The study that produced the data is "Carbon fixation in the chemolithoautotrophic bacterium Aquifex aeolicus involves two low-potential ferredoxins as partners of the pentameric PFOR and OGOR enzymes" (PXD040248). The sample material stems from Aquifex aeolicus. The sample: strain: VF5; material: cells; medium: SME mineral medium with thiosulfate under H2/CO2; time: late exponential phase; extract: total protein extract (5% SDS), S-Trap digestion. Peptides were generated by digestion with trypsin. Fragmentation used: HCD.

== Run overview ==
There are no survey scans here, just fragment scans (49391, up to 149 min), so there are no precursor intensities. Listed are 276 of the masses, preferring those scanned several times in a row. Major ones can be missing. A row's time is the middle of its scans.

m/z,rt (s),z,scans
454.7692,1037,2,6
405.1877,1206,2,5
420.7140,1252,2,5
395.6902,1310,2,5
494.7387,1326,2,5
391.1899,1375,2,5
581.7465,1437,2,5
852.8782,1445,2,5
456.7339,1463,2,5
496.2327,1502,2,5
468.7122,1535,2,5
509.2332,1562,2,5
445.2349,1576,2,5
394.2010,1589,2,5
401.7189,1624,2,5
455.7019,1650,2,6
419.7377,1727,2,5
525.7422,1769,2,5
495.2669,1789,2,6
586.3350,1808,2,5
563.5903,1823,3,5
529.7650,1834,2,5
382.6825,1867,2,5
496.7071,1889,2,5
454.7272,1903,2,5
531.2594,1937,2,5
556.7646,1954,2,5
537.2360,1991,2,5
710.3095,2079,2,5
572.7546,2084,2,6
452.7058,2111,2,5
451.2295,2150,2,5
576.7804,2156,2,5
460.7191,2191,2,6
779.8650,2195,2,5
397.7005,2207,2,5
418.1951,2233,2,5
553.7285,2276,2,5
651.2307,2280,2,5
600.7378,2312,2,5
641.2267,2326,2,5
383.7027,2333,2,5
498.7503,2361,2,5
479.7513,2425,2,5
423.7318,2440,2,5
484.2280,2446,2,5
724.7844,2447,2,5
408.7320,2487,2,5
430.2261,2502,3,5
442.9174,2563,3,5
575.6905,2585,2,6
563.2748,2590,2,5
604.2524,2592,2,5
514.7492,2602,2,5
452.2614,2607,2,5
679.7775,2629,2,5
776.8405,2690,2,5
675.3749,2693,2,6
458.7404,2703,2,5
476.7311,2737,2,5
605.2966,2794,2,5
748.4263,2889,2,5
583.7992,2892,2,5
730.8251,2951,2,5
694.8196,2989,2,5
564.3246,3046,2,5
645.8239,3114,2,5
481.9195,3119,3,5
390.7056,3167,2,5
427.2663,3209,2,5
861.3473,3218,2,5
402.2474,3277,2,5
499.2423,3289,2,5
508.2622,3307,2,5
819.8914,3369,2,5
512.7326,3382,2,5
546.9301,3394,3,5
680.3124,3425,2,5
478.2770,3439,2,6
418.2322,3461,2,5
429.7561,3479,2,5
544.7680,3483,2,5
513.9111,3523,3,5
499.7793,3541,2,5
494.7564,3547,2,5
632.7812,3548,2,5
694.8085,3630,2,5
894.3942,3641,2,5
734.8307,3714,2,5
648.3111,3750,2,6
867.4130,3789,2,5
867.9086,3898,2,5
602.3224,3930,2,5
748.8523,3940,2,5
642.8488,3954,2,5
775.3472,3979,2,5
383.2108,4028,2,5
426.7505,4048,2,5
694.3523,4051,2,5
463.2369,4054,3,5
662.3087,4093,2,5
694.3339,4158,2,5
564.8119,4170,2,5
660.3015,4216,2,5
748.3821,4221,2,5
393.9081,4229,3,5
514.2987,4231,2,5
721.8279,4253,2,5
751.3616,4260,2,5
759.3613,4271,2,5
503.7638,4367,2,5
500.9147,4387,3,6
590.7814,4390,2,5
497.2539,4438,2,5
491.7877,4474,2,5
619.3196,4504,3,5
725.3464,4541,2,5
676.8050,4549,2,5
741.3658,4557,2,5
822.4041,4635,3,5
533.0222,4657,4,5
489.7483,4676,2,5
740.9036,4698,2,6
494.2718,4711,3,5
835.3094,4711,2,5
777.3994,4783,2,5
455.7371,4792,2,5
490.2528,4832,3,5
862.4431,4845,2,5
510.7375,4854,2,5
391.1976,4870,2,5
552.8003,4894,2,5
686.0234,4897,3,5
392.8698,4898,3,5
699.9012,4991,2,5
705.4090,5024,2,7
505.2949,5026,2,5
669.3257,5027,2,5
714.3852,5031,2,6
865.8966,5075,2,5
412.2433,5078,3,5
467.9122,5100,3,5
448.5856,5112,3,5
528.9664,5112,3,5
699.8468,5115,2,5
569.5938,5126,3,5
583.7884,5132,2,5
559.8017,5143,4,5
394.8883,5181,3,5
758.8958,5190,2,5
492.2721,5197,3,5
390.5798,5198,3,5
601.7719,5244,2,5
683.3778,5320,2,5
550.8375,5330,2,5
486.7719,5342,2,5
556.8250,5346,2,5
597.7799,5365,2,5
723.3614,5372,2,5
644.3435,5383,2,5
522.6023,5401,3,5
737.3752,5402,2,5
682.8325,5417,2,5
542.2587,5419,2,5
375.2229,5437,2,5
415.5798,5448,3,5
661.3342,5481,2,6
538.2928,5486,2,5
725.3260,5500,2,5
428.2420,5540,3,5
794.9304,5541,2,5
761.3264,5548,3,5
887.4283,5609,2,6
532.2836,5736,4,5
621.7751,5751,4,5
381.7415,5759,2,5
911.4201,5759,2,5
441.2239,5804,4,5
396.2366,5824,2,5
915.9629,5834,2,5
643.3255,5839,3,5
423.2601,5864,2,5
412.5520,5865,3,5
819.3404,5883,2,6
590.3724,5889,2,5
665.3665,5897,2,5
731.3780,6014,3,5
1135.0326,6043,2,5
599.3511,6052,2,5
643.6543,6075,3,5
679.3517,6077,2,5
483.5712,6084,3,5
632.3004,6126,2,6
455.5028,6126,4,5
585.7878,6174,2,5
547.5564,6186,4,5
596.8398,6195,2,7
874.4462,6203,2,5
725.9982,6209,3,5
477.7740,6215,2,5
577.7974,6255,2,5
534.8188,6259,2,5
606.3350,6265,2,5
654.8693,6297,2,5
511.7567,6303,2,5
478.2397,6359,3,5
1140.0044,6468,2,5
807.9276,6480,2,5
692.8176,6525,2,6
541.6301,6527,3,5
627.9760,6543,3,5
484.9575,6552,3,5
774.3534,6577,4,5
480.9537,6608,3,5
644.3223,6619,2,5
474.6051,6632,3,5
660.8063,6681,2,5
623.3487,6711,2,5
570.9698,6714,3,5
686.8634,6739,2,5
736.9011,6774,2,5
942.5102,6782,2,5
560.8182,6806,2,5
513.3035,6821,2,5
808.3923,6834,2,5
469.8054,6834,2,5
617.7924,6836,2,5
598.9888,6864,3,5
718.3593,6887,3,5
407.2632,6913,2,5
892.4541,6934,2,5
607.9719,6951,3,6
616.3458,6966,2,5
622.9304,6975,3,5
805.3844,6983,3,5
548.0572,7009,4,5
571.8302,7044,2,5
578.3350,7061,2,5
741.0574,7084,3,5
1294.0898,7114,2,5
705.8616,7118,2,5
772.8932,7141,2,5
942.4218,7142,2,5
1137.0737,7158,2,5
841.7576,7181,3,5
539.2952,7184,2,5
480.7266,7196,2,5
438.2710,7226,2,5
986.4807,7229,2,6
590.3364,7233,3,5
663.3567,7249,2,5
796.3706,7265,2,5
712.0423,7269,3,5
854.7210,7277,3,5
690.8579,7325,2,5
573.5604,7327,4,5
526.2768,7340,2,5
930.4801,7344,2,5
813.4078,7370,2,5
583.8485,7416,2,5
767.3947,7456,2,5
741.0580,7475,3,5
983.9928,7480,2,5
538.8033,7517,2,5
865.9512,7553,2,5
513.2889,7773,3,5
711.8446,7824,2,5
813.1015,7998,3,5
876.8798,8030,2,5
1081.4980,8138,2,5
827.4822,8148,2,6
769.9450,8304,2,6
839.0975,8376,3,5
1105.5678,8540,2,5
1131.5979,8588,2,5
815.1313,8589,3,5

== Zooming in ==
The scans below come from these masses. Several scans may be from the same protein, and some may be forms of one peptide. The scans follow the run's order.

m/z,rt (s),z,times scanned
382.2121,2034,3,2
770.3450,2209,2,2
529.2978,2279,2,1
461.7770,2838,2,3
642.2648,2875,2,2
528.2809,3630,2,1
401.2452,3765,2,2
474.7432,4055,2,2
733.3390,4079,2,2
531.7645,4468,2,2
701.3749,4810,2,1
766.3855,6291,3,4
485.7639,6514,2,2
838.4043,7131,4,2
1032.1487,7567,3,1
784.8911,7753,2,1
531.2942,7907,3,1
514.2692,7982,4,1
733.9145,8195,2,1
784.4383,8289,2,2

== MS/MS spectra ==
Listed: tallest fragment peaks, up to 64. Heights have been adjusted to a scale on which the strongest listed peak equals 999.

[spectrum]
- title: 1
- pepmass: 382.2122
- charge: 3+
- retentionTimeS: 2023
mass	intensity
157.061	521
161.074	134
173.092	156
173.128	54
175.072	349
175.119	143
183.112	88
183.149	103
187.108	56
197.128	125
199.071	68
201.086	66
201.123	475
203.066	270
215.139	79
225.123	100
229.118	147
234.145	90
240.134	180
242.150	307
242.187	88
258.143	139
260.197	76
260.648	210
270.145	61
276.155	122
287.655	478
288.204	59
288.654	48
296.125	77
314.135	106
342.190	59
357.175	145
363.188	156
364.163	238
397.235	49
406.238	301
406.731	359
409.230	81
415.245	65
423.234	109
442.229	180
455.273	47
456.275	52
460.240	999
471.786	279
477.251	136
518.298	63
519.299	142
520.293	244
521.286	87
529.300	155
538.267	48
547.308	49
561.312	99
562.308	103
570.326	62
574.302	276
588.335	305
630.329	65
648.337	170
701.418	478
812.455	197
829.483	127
Peptide: SDLQIKPSEK, probability 99%
From: Valine--tRNA ligase (valS, O67411)
Peaks accounted for:
- 276.16: y2
- 363.19: y3
- 460.24: y4
- 588.34: y5
- 701.42: y6
- 829.48: y7
- 415.25: y7^2
- 471.79: y8^2
- 529.30: y9^2
- 203.07: b2
- 258.14: y2-H2O
- 173.09: y3-H2O^2
- 442.23: y4-H2O
- 570.33: y5-H2O
- 812.46: y7-NH3
- 406.24: y7-H2O^2
- 406.73: y7-NH3^2
- 520.29: y9-H2O^2
- 175.07: a2
- 201.12: internal-DL-CO
- 229.12: internal-DL
- 242.15: internal-LQ
- 242.19: internal-IK
- 296.13: internal-PSE-H2O
- 314.14: internal-PSE
- 357.18: internal-DLQ

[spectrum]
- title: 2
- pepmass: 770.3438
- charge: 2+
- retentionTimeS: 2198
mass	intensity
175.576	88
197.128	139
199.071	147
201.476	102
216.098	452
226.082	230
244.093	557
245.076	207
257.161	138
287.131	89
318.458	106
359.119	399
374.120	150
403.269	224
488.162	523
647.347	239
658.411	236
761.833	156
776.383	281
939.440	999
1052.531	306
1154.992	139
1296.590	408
Peptide: NEDEIYEEDKQK, probability 99%
From: Valine--tRNA ligase (valS, O67411)
Peaks accounted for:
- 403.27: y3
- 647.35: y5
- 776.38: y6
- 939.44: y7
- 1052.53: y8
- 1296.59: y10
- 244.09: b2
- 359.12: b3
- 488.16: b4
- 257.16: y2-H2O
- 226.08: b2-H2O
- 216.10: a2
- 761.83: parent-NH3^2
- 245.08: internal-ED
- 374.12: internal-EDE

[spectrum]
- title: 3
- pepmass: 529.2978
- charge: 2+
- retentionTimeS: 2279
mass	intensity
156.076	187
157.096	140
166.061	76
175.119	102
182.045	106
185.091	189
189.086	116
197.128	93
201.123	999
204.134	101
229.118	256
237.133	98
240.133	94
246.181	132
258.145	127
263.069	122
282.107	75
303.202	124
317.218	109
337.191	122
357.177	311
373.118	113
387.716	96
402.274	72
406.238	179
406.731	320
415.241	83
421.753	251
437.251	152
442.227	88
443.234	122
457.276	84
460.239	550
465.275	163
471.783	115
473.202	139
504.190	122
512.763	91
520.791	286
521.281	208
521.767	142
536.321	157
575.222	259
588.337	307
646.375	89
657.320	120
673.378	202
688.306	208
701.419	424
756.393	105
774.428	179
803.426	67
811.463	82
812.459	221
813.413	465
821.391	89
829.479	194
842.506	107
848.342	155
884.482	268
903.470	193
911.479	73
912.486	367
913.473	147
Relative to scan 1, the neutral mass is about 87.03 Da lighter. Recurring here: that scan's y4, y5, y6, y7, y7^2 and y8^2.
Peptide: DLQIKPSEK, probability 99%
From: Valine--tRNA ligase (valS, O67411)
Peaks accounted for:
- 460.24: y4
- 588.34: y5
- 701.42: y6
- 829.48: y7
- 415.24: y7^2
- 471.78: y8^2
- 229.12: b2
- 357.18: b3
- 911.48: b8
- 258.15: y2-H2O
- 442.23: y4-H2O
- 811.46: y7-H2O
- 812.46: y7-NH3
- 406.24: y7-H2O^2
- 406.73: y7-NH3^2
- 201.12: a2
- 157.10: internal-PS-CO
- 185.09: internal-PS

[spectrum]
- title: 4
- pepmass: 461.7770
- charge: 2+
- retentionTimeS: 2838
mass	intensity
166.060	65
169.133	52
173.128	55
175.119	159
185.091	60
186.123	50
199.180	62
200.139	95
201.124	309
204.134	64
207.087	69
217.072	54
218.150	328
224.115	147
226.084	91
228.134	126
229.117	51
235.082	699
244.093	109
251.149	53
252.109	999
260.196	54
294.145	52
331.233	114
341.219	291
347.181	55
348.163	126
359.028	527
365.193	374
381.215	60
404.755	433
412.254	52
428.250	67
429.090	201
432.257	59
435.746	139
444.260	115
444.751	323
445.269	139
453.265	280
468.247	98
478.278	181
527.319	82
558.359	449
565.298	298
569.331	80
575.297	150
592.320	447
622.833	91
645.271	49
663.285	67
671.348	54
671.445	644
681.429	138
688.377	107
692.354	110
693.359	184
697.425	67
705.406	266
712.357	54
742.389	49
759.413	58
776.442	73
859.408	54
Peptide: NHILNLAK, probability 99%
From: Valine--tRNA ligase (valS, O67411)
Peaks accounted for:
- 218.15: y2
- 331.23: y3
- 558.36: y5
- 671.45: y6
- 404.76: y7^2
- 252.11: b2
- 365.19: b3
- 478.28: b4
- 592.32: b5
- 705.41: b6
- 776.44: b7
- 200.14: y2-H2O
- 201.12: y2-NH3
- 428.25: y4-NH3
- 235.08: b2-NH3
- 347.18: b3-H2O
- 348.16: b3-NH3
- 575.30: b5-NH3
- 688.38: b6-NH3
- 759.41: b7-NH3
- 224.12: a2
- 453.27: parent-NH3^2
- 228.13: internal-LN
- 251.15: internal-HI
- 341.22: internal-ILN
- 412.25: internal-LNLA

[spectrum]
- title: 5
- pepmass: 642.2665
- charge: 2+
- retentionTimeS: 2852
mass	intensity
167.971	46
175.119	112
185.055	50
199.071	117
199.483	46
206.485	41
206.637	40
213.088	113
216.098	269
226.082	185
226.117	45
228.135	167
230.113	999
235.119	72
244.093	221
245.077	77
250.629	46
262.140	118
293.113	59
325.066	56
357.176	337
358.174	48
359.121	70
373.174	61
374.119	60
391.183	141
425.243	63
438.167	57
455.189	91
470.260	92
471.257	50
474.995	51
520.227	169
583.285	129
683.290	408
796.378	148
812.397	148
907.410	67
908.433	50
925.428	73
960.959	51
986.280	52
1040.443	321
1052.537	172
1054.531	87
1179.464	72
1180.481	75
Against scan 2, the neutral mass is about 256.15 Da lighter. Recurring here: scan 2's b2 and b3. Shifted by that mass: that scan's y5 to 391.18 (y3 here), y6 to 520.23 (y4 here), y7 to 683.29 (y5 here), y8 to 796.38 (y6 here), y10 to 1040.44 (y8 here).
Peptide: NEDEIYEEDK, probability 99%
From: Valine--tRNA ligase (valS, O67411)
Peaks accounted for:
- 262.14: y2
- 391.18: y3
- 520.23: y4
- 683.29: y5
- 796.38: y6
- 1040.44: y8
- 244.09: b2
- 359.12: b3
- 373.17: y3-H2O
- 907.41: y7-H2O
- 226.08: b2-H2O
- 216.10: a2
- 374.12: internal-EDE

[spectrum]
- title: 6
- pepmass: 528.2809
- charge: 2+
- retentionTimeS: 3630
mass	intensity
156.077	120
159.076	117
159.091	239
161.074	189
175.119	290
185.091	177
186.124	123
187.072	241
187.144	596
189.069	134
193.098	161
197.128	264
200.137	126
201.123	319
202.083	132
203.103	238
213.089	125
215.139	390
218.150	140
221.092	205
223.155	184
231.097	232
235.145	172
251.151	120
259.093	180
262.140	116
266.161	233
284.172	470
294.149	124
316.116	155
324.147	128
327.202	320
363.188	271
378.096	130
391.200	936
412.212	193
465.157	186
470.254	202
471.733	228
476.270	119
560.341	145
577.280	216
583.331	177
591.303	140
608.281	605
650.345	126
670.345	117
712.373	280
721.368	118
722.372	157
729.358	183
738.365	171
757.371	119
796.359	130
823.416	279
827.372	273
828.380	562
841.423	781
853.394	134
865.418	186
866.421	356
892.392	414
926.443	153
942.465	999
Peptide: ITEELWHK, probability 99%
From: Valine--tRNA ligase (valS, O67411)
Peaks accounted for:
- 284.17: y2
- 470.25: y3
- 583.33: y4
- 712.37: y5
- 841.42: y6
- 942.47: y7
- 471.73: y7^2
- 215.14: b2
- 266.16: y2-H2O
- 823.42: y6-H2O
- 412.21: y6-H2O^2
- 197.13: b2-H2O
- 187.14: a2
- 159.09: immonium W

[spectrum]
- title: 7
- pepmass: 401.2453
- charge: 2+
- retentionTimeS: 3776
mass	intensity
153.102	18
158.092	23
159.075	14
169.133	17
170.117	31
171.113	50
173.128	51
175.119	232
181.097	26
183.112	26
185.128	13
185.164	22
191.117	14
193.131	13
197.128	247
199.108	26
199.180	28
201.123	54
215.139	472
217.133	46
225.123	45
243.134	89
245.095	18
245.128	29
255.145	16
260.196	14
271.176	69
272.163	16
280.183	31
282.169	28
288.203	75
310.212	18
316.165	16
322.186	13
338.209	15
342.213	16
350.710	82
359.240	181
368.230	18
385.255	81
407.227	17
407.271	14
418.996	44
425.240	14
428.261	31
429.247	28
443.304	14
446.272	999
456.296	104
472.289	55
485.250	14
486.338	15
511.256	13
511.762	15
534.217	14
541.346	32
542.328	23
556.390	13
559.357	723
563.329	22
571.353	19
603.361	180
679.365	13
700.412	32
Peptide: EIISAIR, probability 99%
From: Valine--tRNA ligase (valS, O67411)
Peaks accounted for:
- 175.12: y1
- 288.20: y2
- 359.24: y3
- 446.27: y4
- 559.36: y5
- 280.18: y5^2
- 243.13: b2
- 158.09: y1-NH3
- 271.18: y2-NH3
- 342.21: y3-NH3
- 428.26: y4-H2O
- 429.25: y4-NH3
- 541.35: y5-H2O
- 542.33: y5-NH3
- 225.12: b2-H2O
- 338.21: b3-H2O
- 425.24: b4-H2O
- 215.14: a2
- 159.08: internal-SA
- 173.13: internal-IS-CO
- 183.11: internal-IS-H2O
- 185.13: internal-AI
- 201.12: internal-IS
- 272.16: internal-ISA

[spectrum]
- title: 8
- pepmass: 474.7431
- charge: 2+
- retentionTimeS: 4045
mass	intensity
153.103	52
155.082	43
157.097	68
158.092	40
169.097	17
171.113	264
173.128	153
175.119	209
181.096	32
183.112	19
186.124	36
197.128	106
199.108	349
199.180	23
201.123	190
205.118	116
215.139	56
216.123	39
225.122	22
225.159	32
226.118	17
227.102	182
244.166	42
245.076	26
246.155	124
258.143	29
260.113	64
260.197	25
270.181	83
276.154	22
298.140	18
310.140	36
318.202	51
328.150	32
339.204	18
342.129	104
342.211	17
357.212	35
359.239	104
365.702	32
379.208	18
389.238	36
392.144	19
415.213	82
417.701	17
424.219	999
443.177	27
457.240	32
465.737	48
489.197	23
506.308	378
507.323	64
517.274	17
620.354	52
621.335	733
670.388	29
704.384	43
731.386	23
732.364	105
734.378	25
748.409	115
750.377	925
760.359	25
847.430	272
Peptide: TPEDFIAR, probability 99%
From: Valine--tRNA ligase (valS, O67411)
Peaks accounted for:
- 175.12: y1
- 246.16: y2
- 359.24: y3
- 506.31: y4
- 621.34: y5
- 750.38: y6
- 847.43: y7
- 424.22: y7^2
- 199.11: b2
- 328.15: b3
- 443.18: b4
- 158.09: y1-NH3
- 342.21: y3-NH3
- 732.36: y6-H2O
- 415.21: y7-H2O^2
- 181.10: b2-H2O
- 310.14: b3-H2O
- 171.11: a2
- 465.74: parent-H2O^2
- 227.10: internal-PE
- 245.08: internal-ED
- 342.13: internal-PED
- 392.14: internal-EDF
- 489.20: internal-PEDF

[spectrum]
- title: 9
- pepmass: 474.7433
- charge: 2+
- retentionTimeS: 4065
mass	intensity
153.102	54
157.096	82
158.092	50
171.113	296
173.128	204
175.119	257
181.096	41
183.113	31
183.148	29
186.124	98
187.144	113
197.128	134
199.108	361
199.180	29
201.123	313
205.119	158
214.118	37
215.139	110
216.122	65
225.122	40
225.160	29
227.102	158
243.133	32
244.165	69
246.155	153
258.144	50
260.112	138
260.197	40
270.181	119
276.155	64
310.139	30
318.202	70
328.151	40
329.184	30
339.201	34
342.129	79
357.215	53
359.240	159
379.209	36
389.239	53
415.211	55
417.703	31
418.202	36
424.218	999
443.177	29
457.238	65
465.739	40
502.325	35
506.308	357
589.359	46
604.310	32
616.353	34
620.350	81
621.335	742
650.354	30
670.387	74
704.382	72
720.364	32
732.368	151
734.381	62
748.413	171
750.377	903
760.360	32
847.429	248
Same precursor as scan 8 and at about the same time. The peaks in common include that scan's y1, y2, y3, y4, y5, y6, y7 and y7^2.
Peptide: TPEDFIAR, probability 99%
From: Valine--tRNA ligase (valS, O67411)
Peaks accounted for:
- 175.12: y1
- 246.16: y2
- 359.24: y3
- 506.31: y4
- 621.34: y5
- 750.38: y6
- 847.43: y7
- 424.22: y7^2
- 199.11: b2
- 328.15: b3
- 443.18: b4
- 158.09: y1-NH3
- 604.31: y5-NH3
- 732.37: y6-H2O
- 415.21: y7-H2O^2
- 181.10: b2-H2O
- 310.14: b3-H2O
- 171.11: a2
- 465.74: parent-H2O^2
- 227.10: internal-PE
- 342.13: internal-PED

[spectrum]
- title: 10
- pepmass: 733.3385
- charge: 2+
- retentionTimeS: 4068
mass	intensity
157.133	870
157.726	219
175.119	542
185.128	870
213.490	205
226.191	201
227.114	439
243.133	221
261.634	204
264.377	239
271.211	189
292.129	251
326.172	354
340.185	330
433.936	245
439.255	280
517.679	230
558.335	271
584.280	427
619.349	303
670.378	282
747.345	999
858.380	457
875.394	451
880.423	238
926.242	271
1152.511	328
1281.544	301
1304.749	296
Peptide: ALENYQYSQAAHA, probability 99%
From: Valine--tRNA ligase (valS, O67411)
Peaks accounted for:
- 227.11: y2
- 584.28: y6
- 747.35: y7
- 875.39: y8
- 1152.51: y10
- 1281.54: y11
- 185.13: b2
- 858.38: y8-NH3
- 157.13: a2
- 243.13: internal-LE
- 292.13: internal-YQ

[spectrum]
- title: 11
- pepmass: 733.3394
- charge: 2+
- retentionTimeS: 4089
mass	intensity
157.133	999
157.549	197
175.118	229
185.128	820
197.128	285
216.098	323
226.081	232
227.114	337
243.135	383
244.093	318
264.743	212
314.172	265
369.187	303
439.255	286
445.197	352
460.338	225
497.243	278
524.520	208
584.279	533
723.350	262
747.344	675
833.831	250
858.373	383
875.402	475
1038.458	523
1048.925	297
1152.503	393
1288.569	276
Same precursor as scan 10 and at about the same time. Recurring here: that scan's b2, y2, y6, y7, y8 and y10.
Peptide: ALENYQYSQAAHA, probability 99%
From: Valine--tRNA ligase (valS, O67411)
Peaks accounted for:
- 227.11: y2
- 369.19: y4
- 497.24: y5
- 584.28: y6
- 747.34: y7
- 875.40: y8
- 1038.46: y9
- 1152.50: y10
- 185.13: b2
- 314.17: b3
- 858.37: y8-NH3
- 157.13: a2
- 216.10: internal-SQ
- 226.08: internal-EN-H2O
- 243.14: internal-LE
- 244.09: internal-EN

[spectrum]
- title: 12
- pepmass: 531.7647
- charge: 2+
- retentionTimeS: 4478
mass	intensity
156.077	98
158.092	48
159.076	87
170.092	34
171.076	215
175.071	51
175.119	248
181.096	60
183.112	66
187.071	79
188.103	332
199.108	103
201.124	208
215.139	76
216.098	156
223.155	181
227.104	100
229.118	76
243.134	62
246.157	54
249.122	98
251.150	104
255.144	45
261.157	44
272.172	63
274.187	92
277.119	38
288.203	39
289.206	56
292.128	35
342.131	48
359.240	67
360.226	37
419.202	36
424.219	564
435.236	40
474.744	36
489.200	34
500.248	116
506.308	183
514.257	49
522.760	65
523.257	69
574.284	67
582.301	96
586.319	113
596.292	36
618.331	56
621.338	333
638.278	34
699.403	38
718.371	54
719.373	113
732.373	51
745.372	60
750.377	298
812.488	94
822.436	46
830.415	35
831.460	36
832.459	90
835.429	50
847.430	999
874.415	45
Relative to scan 9, the neutral mass is about 114.04 Da heavier. Shared peaks include scan 9's y1, y2, y3, y4, y5, y6, y7 and y7^2.
Peptide: NTPEDFIAR, probability 99%
From: Valine--tRNA ligase (valS, O67411)
Peaks accounted for:
- 175.12: y1
- 246.16: y2
- 359.24: y3
- 506.31: y4
- 621.34: y5
- 750.38: y6
- 847.43: y7
- 424.22: y7^2
- 474.74: y8^2
- 216.10: b2
- 158.09: y1-NH3
- 732.37: y6-H2O
- 188.10: a2
- 522.76: parent-H2O^2
- 181.10: internal-TP-H2O
- 199.11: internal-TP
- 227.10: internal-PE
- 342.13: internal-PED
- 489.20: internal-PEDF
- 523.26: parent-H2O^2 isotope

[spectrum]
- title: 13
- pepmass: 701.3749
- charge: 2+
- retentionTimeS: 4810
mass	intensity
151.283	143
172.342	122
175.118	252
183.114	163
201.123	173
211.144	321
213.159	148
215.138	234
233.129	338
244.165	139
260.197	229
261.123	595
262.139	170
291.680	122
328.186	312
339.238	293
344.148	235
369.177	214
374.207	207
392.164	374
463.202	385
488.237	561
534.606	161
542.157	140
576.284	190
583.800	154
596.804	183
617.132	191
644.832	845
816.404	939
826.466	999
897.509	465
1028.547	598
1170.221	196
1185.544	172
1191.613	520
Peptide: IPYMAPLKPEDK, probability 99%
From: Valine--tRNA ligase (valS, O67411)
Peaks accounted for:
- 262.14: y2
- 488.24: y4
- 826.47: y7
- 897.51: y8
- 1028.55: y9
- 1191.61: y10
- 644.83: y11^2
- 211.14: b2
- 374.21: b3
- 576.28: b5
- 233.13: internal-PY-CO
- 261.12: internal-PY
- 339.24: internal-PLK
- 392.16: internal-PYM
- 463.20: internal-PYMA

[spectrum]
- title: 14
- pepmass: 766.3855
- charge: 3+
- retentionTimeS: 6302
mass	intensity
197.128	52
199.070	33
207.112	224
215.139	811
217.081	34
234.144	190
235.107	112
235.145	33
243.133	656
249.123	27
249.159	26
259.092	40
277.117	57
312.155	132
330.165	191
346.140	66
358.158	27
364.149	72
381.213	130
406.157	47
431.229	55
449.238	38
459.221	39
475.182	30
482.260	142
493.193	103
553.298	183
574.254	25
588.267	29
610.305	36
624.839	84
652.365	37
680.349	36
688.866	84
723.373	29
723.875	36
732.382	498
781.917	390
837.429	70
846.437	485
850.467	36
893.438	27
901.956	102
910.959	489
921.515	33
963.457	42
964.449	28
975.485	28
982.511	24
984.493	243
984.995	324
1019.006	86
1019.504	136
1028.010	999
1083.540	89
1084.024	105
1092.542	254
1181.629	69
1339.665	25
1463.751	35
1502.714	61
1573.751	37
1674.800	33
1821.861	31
Peptide: LESFEEVSQRPQNTVATFSK, probability 99%
From: Valine--tRNA ligase (valS, O67411)
Peaks accounted for:
- 234.14: y2
- 381.21: y3
- 482.26: y4
- 553.30: y5
- 652.37: y6
- 624.84: y11^2
- 688.87: y12^2
- 1463.75: y13
- 732.38: y13^2
- 781.92: y14^2
- 846.44: y15^2
- 910.96: y16^2
- 984.49: y17^2
- 1028.01: y18^2
- 243.13: b2
- 330.17: b3
- 680.35: y12-NH3^2
- 723.37: y13-H2O^2
- 723.88: y13-NH3^2
- 837.43: y15-H2O^2
- 901.96: y16-H2O^2
- 975.49: y17-H2O^2
- 1019.01: y18-H2O^2
- 1019.50: y18-NH3^2
- 1084.02: y19-NH3^2
- 312.16: b3-H2O
- 459.22: b4-H2O
- 588.27: b5-H2O
- 215.14: a2
- 199.07: internal-ES-H2O
- 207.11: internal-SF-CO
- 217.08: internal-ES
- 235.11: internal-SF
- 249.12: internal-TF
- 259.09: internal-EE
- 277.12: internal-FE
- 346.14: internal-ESF-H2O
- 358.16: internal-EEV
- 364.15: internal-ESF
- 406.16: internal-FEE
- 493.19: internal-ESFE
- 985.00: y17^2 isotope

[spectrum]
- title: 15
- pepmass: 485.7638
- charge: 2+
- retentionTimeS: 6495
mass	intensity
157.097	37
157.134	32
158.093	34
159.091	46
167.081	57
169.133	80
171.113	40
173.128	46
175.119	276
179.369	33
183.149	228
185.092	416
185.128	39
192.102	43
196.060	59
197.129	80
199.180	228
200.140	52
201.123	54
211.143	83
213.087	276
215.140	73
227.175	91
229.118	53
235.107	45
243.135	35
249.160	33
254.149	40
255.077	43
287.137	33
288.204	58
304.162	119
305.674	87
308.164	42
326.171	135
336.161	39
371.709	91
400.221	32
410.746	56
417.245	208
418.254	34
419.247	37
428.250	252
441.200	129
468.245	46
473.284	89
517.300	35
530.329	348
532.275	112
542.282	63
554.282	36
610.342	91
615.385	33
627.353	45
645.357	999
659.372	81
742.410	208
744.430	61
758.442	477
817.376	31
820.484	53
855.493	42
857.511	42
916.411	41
Peptide: DPLDIIER, probability 99%
From: Valine--tRNA ligase (valS, O67411)
Peaks accounted for:
- 175.12: y1
- 304.16: y2
- 417.25: y3
- 530.33: y4
- 645.36: y5
- 758.44: y6
- 855.49: y7
- 428.25: y7^2
- 213.09: b2
- 326.17: b3
- 441.20: b4
- 554.28: b5
- 158.09: y1-NH3
- 287.14: y2-NH3
- 400.22: y3-NH3
- 419.25: y7-H2O^2
- 185.09: a2
- 183.15: internal-PL-CO
- 199.18: internal-II-CO
- 201.12: internal-LD-CO
- 211.14: internal-PL
- 215.14: internal-IE-CO
- 227.18: internal-II
- 229.12: internal-LD
- 243.14: internal-IE

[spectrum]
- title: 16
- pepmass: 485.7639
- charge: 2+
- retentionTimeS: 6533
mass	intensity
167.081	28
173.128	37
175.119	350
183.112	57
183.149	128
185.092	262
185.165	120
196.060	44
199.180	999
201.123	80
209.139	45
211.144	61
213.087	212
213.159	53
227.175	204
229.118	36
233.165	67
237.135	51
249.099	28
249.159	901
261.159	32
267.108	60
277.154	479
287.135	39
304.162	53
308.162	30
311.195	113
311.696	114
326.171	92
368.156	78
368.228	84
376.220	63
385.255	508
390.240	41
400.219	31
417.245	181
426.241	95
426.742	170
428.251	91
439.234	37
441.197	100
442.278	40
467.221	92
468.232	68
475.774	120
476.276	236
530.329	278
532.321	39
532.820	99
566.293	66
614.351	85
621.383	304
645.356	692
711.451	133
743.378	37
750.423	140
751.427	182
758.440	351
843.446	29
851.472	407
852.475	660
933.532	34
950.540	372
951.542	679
The same precursor as scan 15. The peaks in common include that scan's b4, y1, y2, y3, y4, y5, y6 and y7^2.
Peptide: DPLDIIER, probability 99%
From: Valine--tRNA ligase (valS, O67411)
Peaks accounted for:
- 175.12: y1
- 304.16: y2
- 417.25: y3
- 530.33: y4
- 645.36: y5
- 758.44: y6
- 428.25: y7^2
- 213.09: b2
- 326.17: b3
- 441.20: b4
- 287.14: y2-NH3
- 400.22: y3-NH3
- 308.16: b3-H2O
- 185.09: a2

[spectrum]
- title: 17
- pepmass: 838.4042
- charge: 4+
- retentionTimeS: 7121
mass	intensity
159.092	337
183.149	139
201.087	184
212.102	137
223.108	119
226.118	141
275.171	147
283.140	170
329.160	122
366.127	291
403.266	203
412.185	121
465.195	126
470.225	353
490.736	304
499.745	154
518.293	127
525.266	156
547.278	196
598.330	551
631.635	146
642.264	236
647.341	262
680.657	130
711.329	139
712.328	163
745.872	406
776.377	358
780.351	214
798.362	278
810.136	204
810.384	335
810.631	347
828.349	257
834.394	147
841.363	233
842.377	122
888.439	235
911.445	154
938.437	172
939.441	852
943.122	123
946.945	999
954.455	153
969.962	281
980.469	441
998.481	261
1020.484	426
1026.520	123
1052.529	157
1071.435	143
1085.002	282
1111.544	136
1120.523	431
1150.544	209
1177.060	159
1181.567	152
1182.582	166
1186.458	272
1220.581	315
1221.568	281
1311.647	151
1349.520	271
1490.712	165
Against scan 2, this peptide measures about 1810.91 Da heavier. Recurring here: scan 2's y3, y5, y6, y7 and y8.
Peptide: LPNAEGESISLAEFPQKNEDEIYEEDKQK, probability 90%; else PLNAEGESISLAEFPQKNEDEIYEEDKQK, probability 5%
These differ by one swap of neighbours.
From: Valine--tRNA ligase (valS, O67411)
Peaks accounted for (first sequence):
- 275.17: y2
- 403.27: y3
- 518.29: y4
- 647.34: y5
- 776.38: y6
- 939.44: y7
- 470.23: y7^2
- 1052.53: y8
- 1181.57: y9
- 834.39: y13^2
- 946.95: y15^2
- 631.64: y15^3
- 1020.48: y16^2
- 680.66: y16^3
- 1085.00: y17^2
- 1120.52: y18^2
- 1177.06: y19^2
- 1220.58: y20^2
- 810.14: y28^4
- 525.27: b5
- 711.33: b7
- 798.36: b8
- 911.45: b9
- 998.48: b10
- 1311.65: b13
- 938.44: y15-NH3^2
- 780.35: b8-H2O
- 980.47: b10-H2O
- 183.15: a2
- 201.09: internal-AE
- 212.10: internal-PN
- 226.12: internal-PQ
- 283.14: internal-PNA
- 412.19: internal-PNAE
- 712.33: internal-PQKNED
- 810.38: y28^4 isotope
- 810.63: y28^4 2nd isotope

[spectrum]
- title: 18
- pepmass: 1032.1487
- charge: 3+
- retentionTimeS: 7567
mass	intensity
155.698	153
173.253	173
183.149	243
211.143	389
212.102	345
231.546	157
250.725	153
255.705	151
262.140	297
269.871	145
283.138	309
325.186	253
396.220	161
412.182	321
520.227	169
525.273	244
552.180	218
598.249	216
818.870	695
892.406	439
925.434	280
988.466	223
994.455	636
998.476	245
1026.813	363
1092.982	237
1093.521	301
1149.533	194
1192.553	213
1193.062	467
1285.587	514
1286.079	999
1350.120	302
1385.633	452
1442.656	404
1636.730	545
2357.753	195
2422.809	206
Against scan 17, this peptide measures about 256.16 Da lighter. Shared peaks include that scan's b5 and b10. Moved by the same mass, divided by the ion's charge: scan 17's y15^2 to 818.87 (y13^2 here), y16^2 to 892.41 (y14^2 here).
Peptide: LPNAEGESISLAEFPQKNEDEIYEEDK, probability 90%
From: Valine--tRNA ligase (valS, O67411)
Peaks accounted for:
- 262.14: y2
- 520.23: y4
- 1636.73: y13
- 818.87: y13^2
- 892.41: y14^2
- 1192.55: y20^2
- 1285.59: y22^2
- 1350.12: y23^2
- 1385.63: y24^2
- 1442.66: y25^2
- 994.46: y26^3
- 211.14: b2
- 325.19: b3
- 396.22: b4
- 525.27: b5
- 998.48: b10
- 183.15: a2
- 212.10: internal-PN
- 283.14: internal-PNA
- 412.18: internal-PNAE
- 598.25: internal-PNAEGE
- 1193.06: y20^2 isotope
- 1286.08: y22^2 isotope

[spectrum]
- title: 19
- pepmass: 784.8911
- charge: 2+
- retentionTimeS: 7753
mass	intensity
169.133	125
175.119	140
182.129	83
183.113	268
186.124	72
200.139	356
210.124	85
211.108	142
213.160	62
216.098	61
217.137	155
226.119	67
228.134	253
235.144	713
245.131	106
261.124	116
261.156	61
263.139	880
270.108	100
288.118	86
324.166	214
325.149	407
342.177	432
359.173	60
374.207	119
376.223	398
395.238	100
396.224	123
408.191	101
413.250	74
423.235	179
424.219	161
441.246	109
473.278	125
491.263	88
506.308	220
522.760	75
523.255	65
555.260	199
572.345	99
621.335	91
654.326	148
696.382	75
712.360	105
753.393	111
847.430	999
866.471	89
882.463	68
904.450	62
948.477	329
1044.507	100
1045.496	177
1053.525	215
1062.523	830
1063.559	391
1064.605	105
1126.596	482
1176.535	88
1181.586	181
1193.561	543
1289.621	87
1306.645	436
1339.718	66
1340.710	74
Against scan 12, the neutral mass is about 506.25 Da heavier. Shared peaks include scan 12's y1, y4, y5, y7 and y7^2.
Peptide: YVLMNTPEDFIAR, probability 99%
From: Valine--tRNA ligase (valS, O67411)
Peaks accounted for:
- 175.12: y1
- 506.31: y4
- 621.34: y5
- 847.43: y7
- 424.22: y7^2
- 948.48: y8
- 1062.52: y9
- 1193.56: y10
- 1306.65: y11
- 263.14: b2
- 376.22: b3
- 1044.51: y9-H2O
- 1045.50: y9-NH3
- 522.76: y9-H2O^2
- 523.26: y9-NH3^2
- 1176.54: y10-NH3
- 1289.62: y11-NH3
- 245.13: b2-H2O
- 235.14: a2
- 213.16: internal-VL
- 216.10: internal-NT
- 359.17: internal-LMN
Likely co-fragmented peptide: QVNVPYIVVFM[Oxidation]NK (2+), giving b2 228.13, y2 261.16, b3 342.18, y3 408.19, b4 441.25, y4 555.26, y5 654.33, y6 753.39, y9 1126.60

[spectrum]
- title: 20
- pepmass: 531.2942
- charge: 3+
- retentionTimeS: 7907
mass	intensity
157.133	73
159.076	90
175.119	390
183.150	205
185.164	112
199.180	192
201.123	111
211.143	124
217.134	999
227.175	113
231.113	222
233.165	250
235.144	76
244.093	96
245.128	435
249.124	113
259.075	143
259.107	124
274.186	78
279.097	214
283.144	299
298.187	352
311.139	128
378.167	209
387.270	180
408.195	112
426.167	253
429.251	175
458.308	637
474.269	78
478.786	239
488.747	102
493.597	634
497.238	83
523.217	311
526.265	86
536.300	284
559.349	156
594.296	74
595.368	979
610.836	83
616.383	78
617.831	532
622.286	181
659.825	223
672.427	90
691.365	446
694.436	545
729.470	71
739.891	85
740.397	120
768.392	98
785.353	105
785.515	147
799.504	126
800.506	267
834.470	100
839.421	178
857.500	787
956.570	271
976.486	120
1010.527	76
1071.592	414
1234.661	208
Peptide: IPFYDVYVHALVR, probability 99%
From: Valine--tRNA ligase (valS, O67411)
Peaks accounted for:
- 175.12: y1
- 274.19: y2
- 387.27: y3
- 458.31: y4
- 595.37: y5
- 298.19: y5^2
- 694.44: y6
- 857.50: y7
- 429.25: y7^2
- 956.57: y8
- 478.79: y8^2
- 1071.59: y9
- 536.30: y9^2
- 1234.66: y10
- 617.83: y10^2
- 691.37: y11^2
- 739.89: y12^2
- 493.60: y12^3
- 211.14: b2
- 594.30: b10-H2O^2
- 183.15: a2
- 217.13: internal-PF-CO
- 245.13: internal-PF
- 279.10: internal-YD
- 283.14: internal-FY-CO
- 311.14: internal-FY
- 378.17: internal-YDV
- 426.17: internal-FYD
- 523.22: internal-PFYD
- 622.29: internal-PFYDV
- 785.35: internal-PFYDVY
- 740.40: y12^2 isotope

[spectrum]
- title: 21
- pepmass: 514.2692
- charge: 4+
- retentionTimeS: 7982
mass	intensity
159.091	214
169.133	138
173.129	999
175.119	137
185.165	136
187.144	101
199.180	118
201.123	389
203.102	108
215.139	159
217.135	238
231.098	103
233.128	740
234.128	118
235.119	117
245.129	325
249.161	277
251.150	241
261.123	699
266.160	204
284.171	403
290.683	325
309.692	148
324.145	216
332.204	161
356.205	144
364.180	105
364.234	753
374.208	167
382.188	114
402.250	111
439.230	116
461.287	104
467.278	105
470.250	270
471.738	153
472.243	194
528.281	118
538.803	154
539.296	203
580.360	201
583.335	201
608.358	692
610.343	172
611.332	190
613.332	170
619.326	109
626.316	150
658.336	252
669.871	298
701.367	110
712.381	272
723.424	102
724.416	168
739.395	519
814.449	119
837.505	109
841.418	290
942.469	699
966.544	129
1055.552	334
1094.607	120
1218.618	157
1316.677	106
Against scan 6, this peptide measures about 998.50 Da heavier. The peaks in common include scan 6's y2, y3, y4, y5, y6, y7 and y7^2.
Peptide: ILHPFMPYITEELWHK, probability 99%
From: Valine--tRNA ligase (valS, O67411)
Peaks accounted for:
- 284.17: y2
- 470.25: y3
- 583.34: y4
- 712.38: y5
- 841.42: y6
- 942.47: y7
- 471.74: y7^2
- 1055.55: y8
- 528.28: y8^2
- 1218.62: y9
- 658.34: y10^2
- 439.23: y10^3
- 364.23: b3
- 461.29: b4
- 608.36: b5
- 739.40: b6
- 266.16: y2-H2O
- 199.18: a2
- 580.36: a5
- 374.21: internal-PYI
- 382.19: internal-HPF
- 159.09: immonium W

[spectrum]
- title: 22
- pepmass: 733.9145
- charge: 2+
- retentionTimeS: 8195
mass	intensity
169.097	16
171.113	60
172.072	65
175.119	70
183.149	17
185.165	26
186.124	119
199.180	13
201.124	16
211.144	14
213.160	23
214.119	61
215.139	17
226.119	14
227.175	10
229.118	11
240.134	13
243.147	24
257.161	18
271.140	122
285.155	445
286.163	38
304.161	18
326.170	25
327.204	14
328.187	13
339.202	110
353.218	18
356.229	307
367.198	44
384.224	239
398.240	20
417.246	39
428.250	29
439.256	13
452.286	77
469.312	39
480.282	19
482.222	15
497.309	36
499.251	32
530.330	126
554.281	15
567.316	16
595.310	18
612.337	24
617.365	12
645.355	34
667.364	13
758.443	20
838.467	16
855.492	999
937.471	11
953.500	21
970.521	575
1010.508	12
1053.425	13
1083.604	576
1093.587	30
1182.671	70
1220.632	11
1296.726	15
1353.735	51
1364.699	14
Against scan 16, the neutral mass is about 496.30 Da heavier. The peaks in common include scan 16's y1, y2, y3, y4, y5, y6 and y7^2.
Peptide: IGNVIDPLDIIER, probability 99%
From: Valine--tRNA ligase (valS, O67411)
Peaks accounted for:
- 175.12: y1
- 304.16: y2
- 417.25: y3
- 530.33: y4
- 645.36: y5
- 758.44: y6
- 855.49: y7
- 428.25: y7^2
- 970.52: y8
- 1083.60: y9
- 1182.67: y10
- 1296.73: y11
- 1353.74: y12
- 171.11: b2
- 285.16: b3
- 384.22: b4
- 497.31: b5
- 612.34: b6
- 838.47: y7-NH3
- 953.50: y8-NH3
- 367.20: b4-NH3
- 480.28: b5-NH3
- 595.31: b6-NH3
- 257.16: a3
- 356.23: a4
- 469.31: a5
- 172.07: internal-GN
- 183.15: internal-PL-CO
- 185.17: internal-VI-CO
- 186.12: internal-NV-CO
- 199.18: internal-II-CO
- 201.12: internal-ID-CO
- 211.14: internal-PL
- 213.16: internal-VI
- 214.12: internal-NV
- 227.18: internal-II
- 229.12: internal-ID
- 271.14: internal-GNV
- 326.17: internal-IDP
- 327.20: internal-NVI
- 328.19: internal-VID
- 439.26: internal-IDPL

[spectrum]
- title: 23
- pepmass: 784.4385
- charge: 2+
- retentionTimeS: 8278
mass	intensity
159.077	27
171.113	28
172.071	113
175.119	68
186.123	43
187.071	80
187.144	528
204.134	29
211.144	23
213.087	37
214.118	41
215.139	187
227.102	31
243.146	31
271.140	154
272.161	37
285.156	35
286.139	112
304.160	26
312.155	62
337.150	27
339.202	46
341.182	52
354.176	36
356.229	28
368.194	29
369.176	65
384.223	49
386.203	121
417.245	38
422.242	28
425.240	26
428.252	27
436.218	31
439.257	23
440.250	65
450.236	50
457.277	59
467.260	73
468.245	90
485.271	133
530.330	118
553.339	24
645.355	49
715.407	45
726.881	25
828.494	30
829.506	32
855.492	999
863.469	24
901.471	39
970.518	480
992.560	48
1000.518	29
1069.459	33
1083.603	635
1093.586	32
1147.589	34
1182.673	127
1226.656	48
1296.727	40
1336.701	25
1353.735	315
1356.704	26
Compared with scan 22, this peptide measures about 101.05 Da heavier. Recurring here: that scan's y4, y5, y7, y7^2, y8, y9, y10 and y12. Shifted by that mass: that scan's b2 to 272.16 (b3 here), b3 to 386.20 (b4 here), b4 to 485.27 (b5 here).
Peptide: TIGNVIDPLDIIER, probability 99%
From: Valine--tRNA ligase (valS, O67411)
Peaks accounted for:
- 175.12: y1
- 304.16: y2
- 417.25: y3
- 530.33: y4
- 645.36: y5
- 855.49: y7
- 428.25: y7^2
- 970.52: y8
- 1083.60: y9
- 1182.67: y10
- 1353.74: y12
- 215.14: b2
- 272.16: b3
- 386.20: b4
- 485.27: b5
- 1336.70: y12-NH3
- 368.19: b4-H2O
- 369.18: b4-NH3
- 467.26: b5-H2O
- 468.25: b5-NH3
- 187.14: a2
- 457.28: a5
- 171.11: internal-IG
- 172.07: internal-GN
- 186.12: internal-NV-CO
- 211.14: internal-PL
- 213.09: internal-DP
- 214.12: internal-NV
- 271.14: internal-GNV
- 285.16: internal-IGN
- 384.22: internal-IGNV
- 425.24: internal-VIDP
- 439.26: internal-IDPL
Likely co-fragmented peptide: GEVVYPDVIMVFHSQVITMGK (3+), giving b2 187.07, y2 204.13, b3 286.14, y8 863.47, y9 1000.52, y10 1147.59

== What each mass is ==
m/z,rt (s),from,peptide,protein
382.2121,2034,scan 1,SDLQIKPSEK,valS
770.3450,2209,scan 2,NEDEIYEEDKQK,valS
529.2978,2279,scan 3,DLQIKPSEK,valS
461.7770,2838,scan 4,NHILNLAK,valS
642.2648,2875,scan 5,NEDEIYEEDK,valS
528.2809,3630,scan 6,ITEELWHK,valS
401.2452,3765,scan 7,EIISAIR,valS
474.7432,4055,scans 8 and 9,TPEDFIAR,valS
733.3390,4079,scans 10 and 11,ALENYQYSQAAHA,valS
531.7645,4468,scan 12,NTPEDFIAR,valS
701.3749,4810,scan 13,IPYMAPLKPEDK,valS
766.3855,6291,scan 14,LESFEEVSQRPQNTVATFSK,valS
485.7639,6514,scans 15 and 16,DPLDIIER,valS
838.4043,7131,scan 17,LPNAEGESISLAEFPQKNEDEIYEEDKQK,valS
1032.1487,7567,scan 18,LPNAEGESISLAEFPQKNEDEIYEEDK,valS
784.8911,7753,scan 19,YVLMNTPEDFIAR,valS
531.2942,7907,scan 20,IPFYDVYVHALVR,valS
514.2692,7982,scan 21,ILHPFMPYITEELWHK,valS
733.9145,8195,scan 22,IGNVIDPLDIIER,valS
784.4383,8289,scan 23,TIGNVIDPLDIIER,valS

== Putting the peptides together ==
- Scans 1, 2, 3, 4, 5, 6, 7, 8, 9, 10, 11, 12, 13, 14, 15, 16, 17, 18, 19, 20, 21, 22 and 23: 20 peptides of Valine--tRNA ligase (valS, O67411). These scans cover residues 782-794, 804-817, 860-884, 900-912, 969-1013, 1019-1025, 1029-1038 and 1059-1086 of its 1165 residues.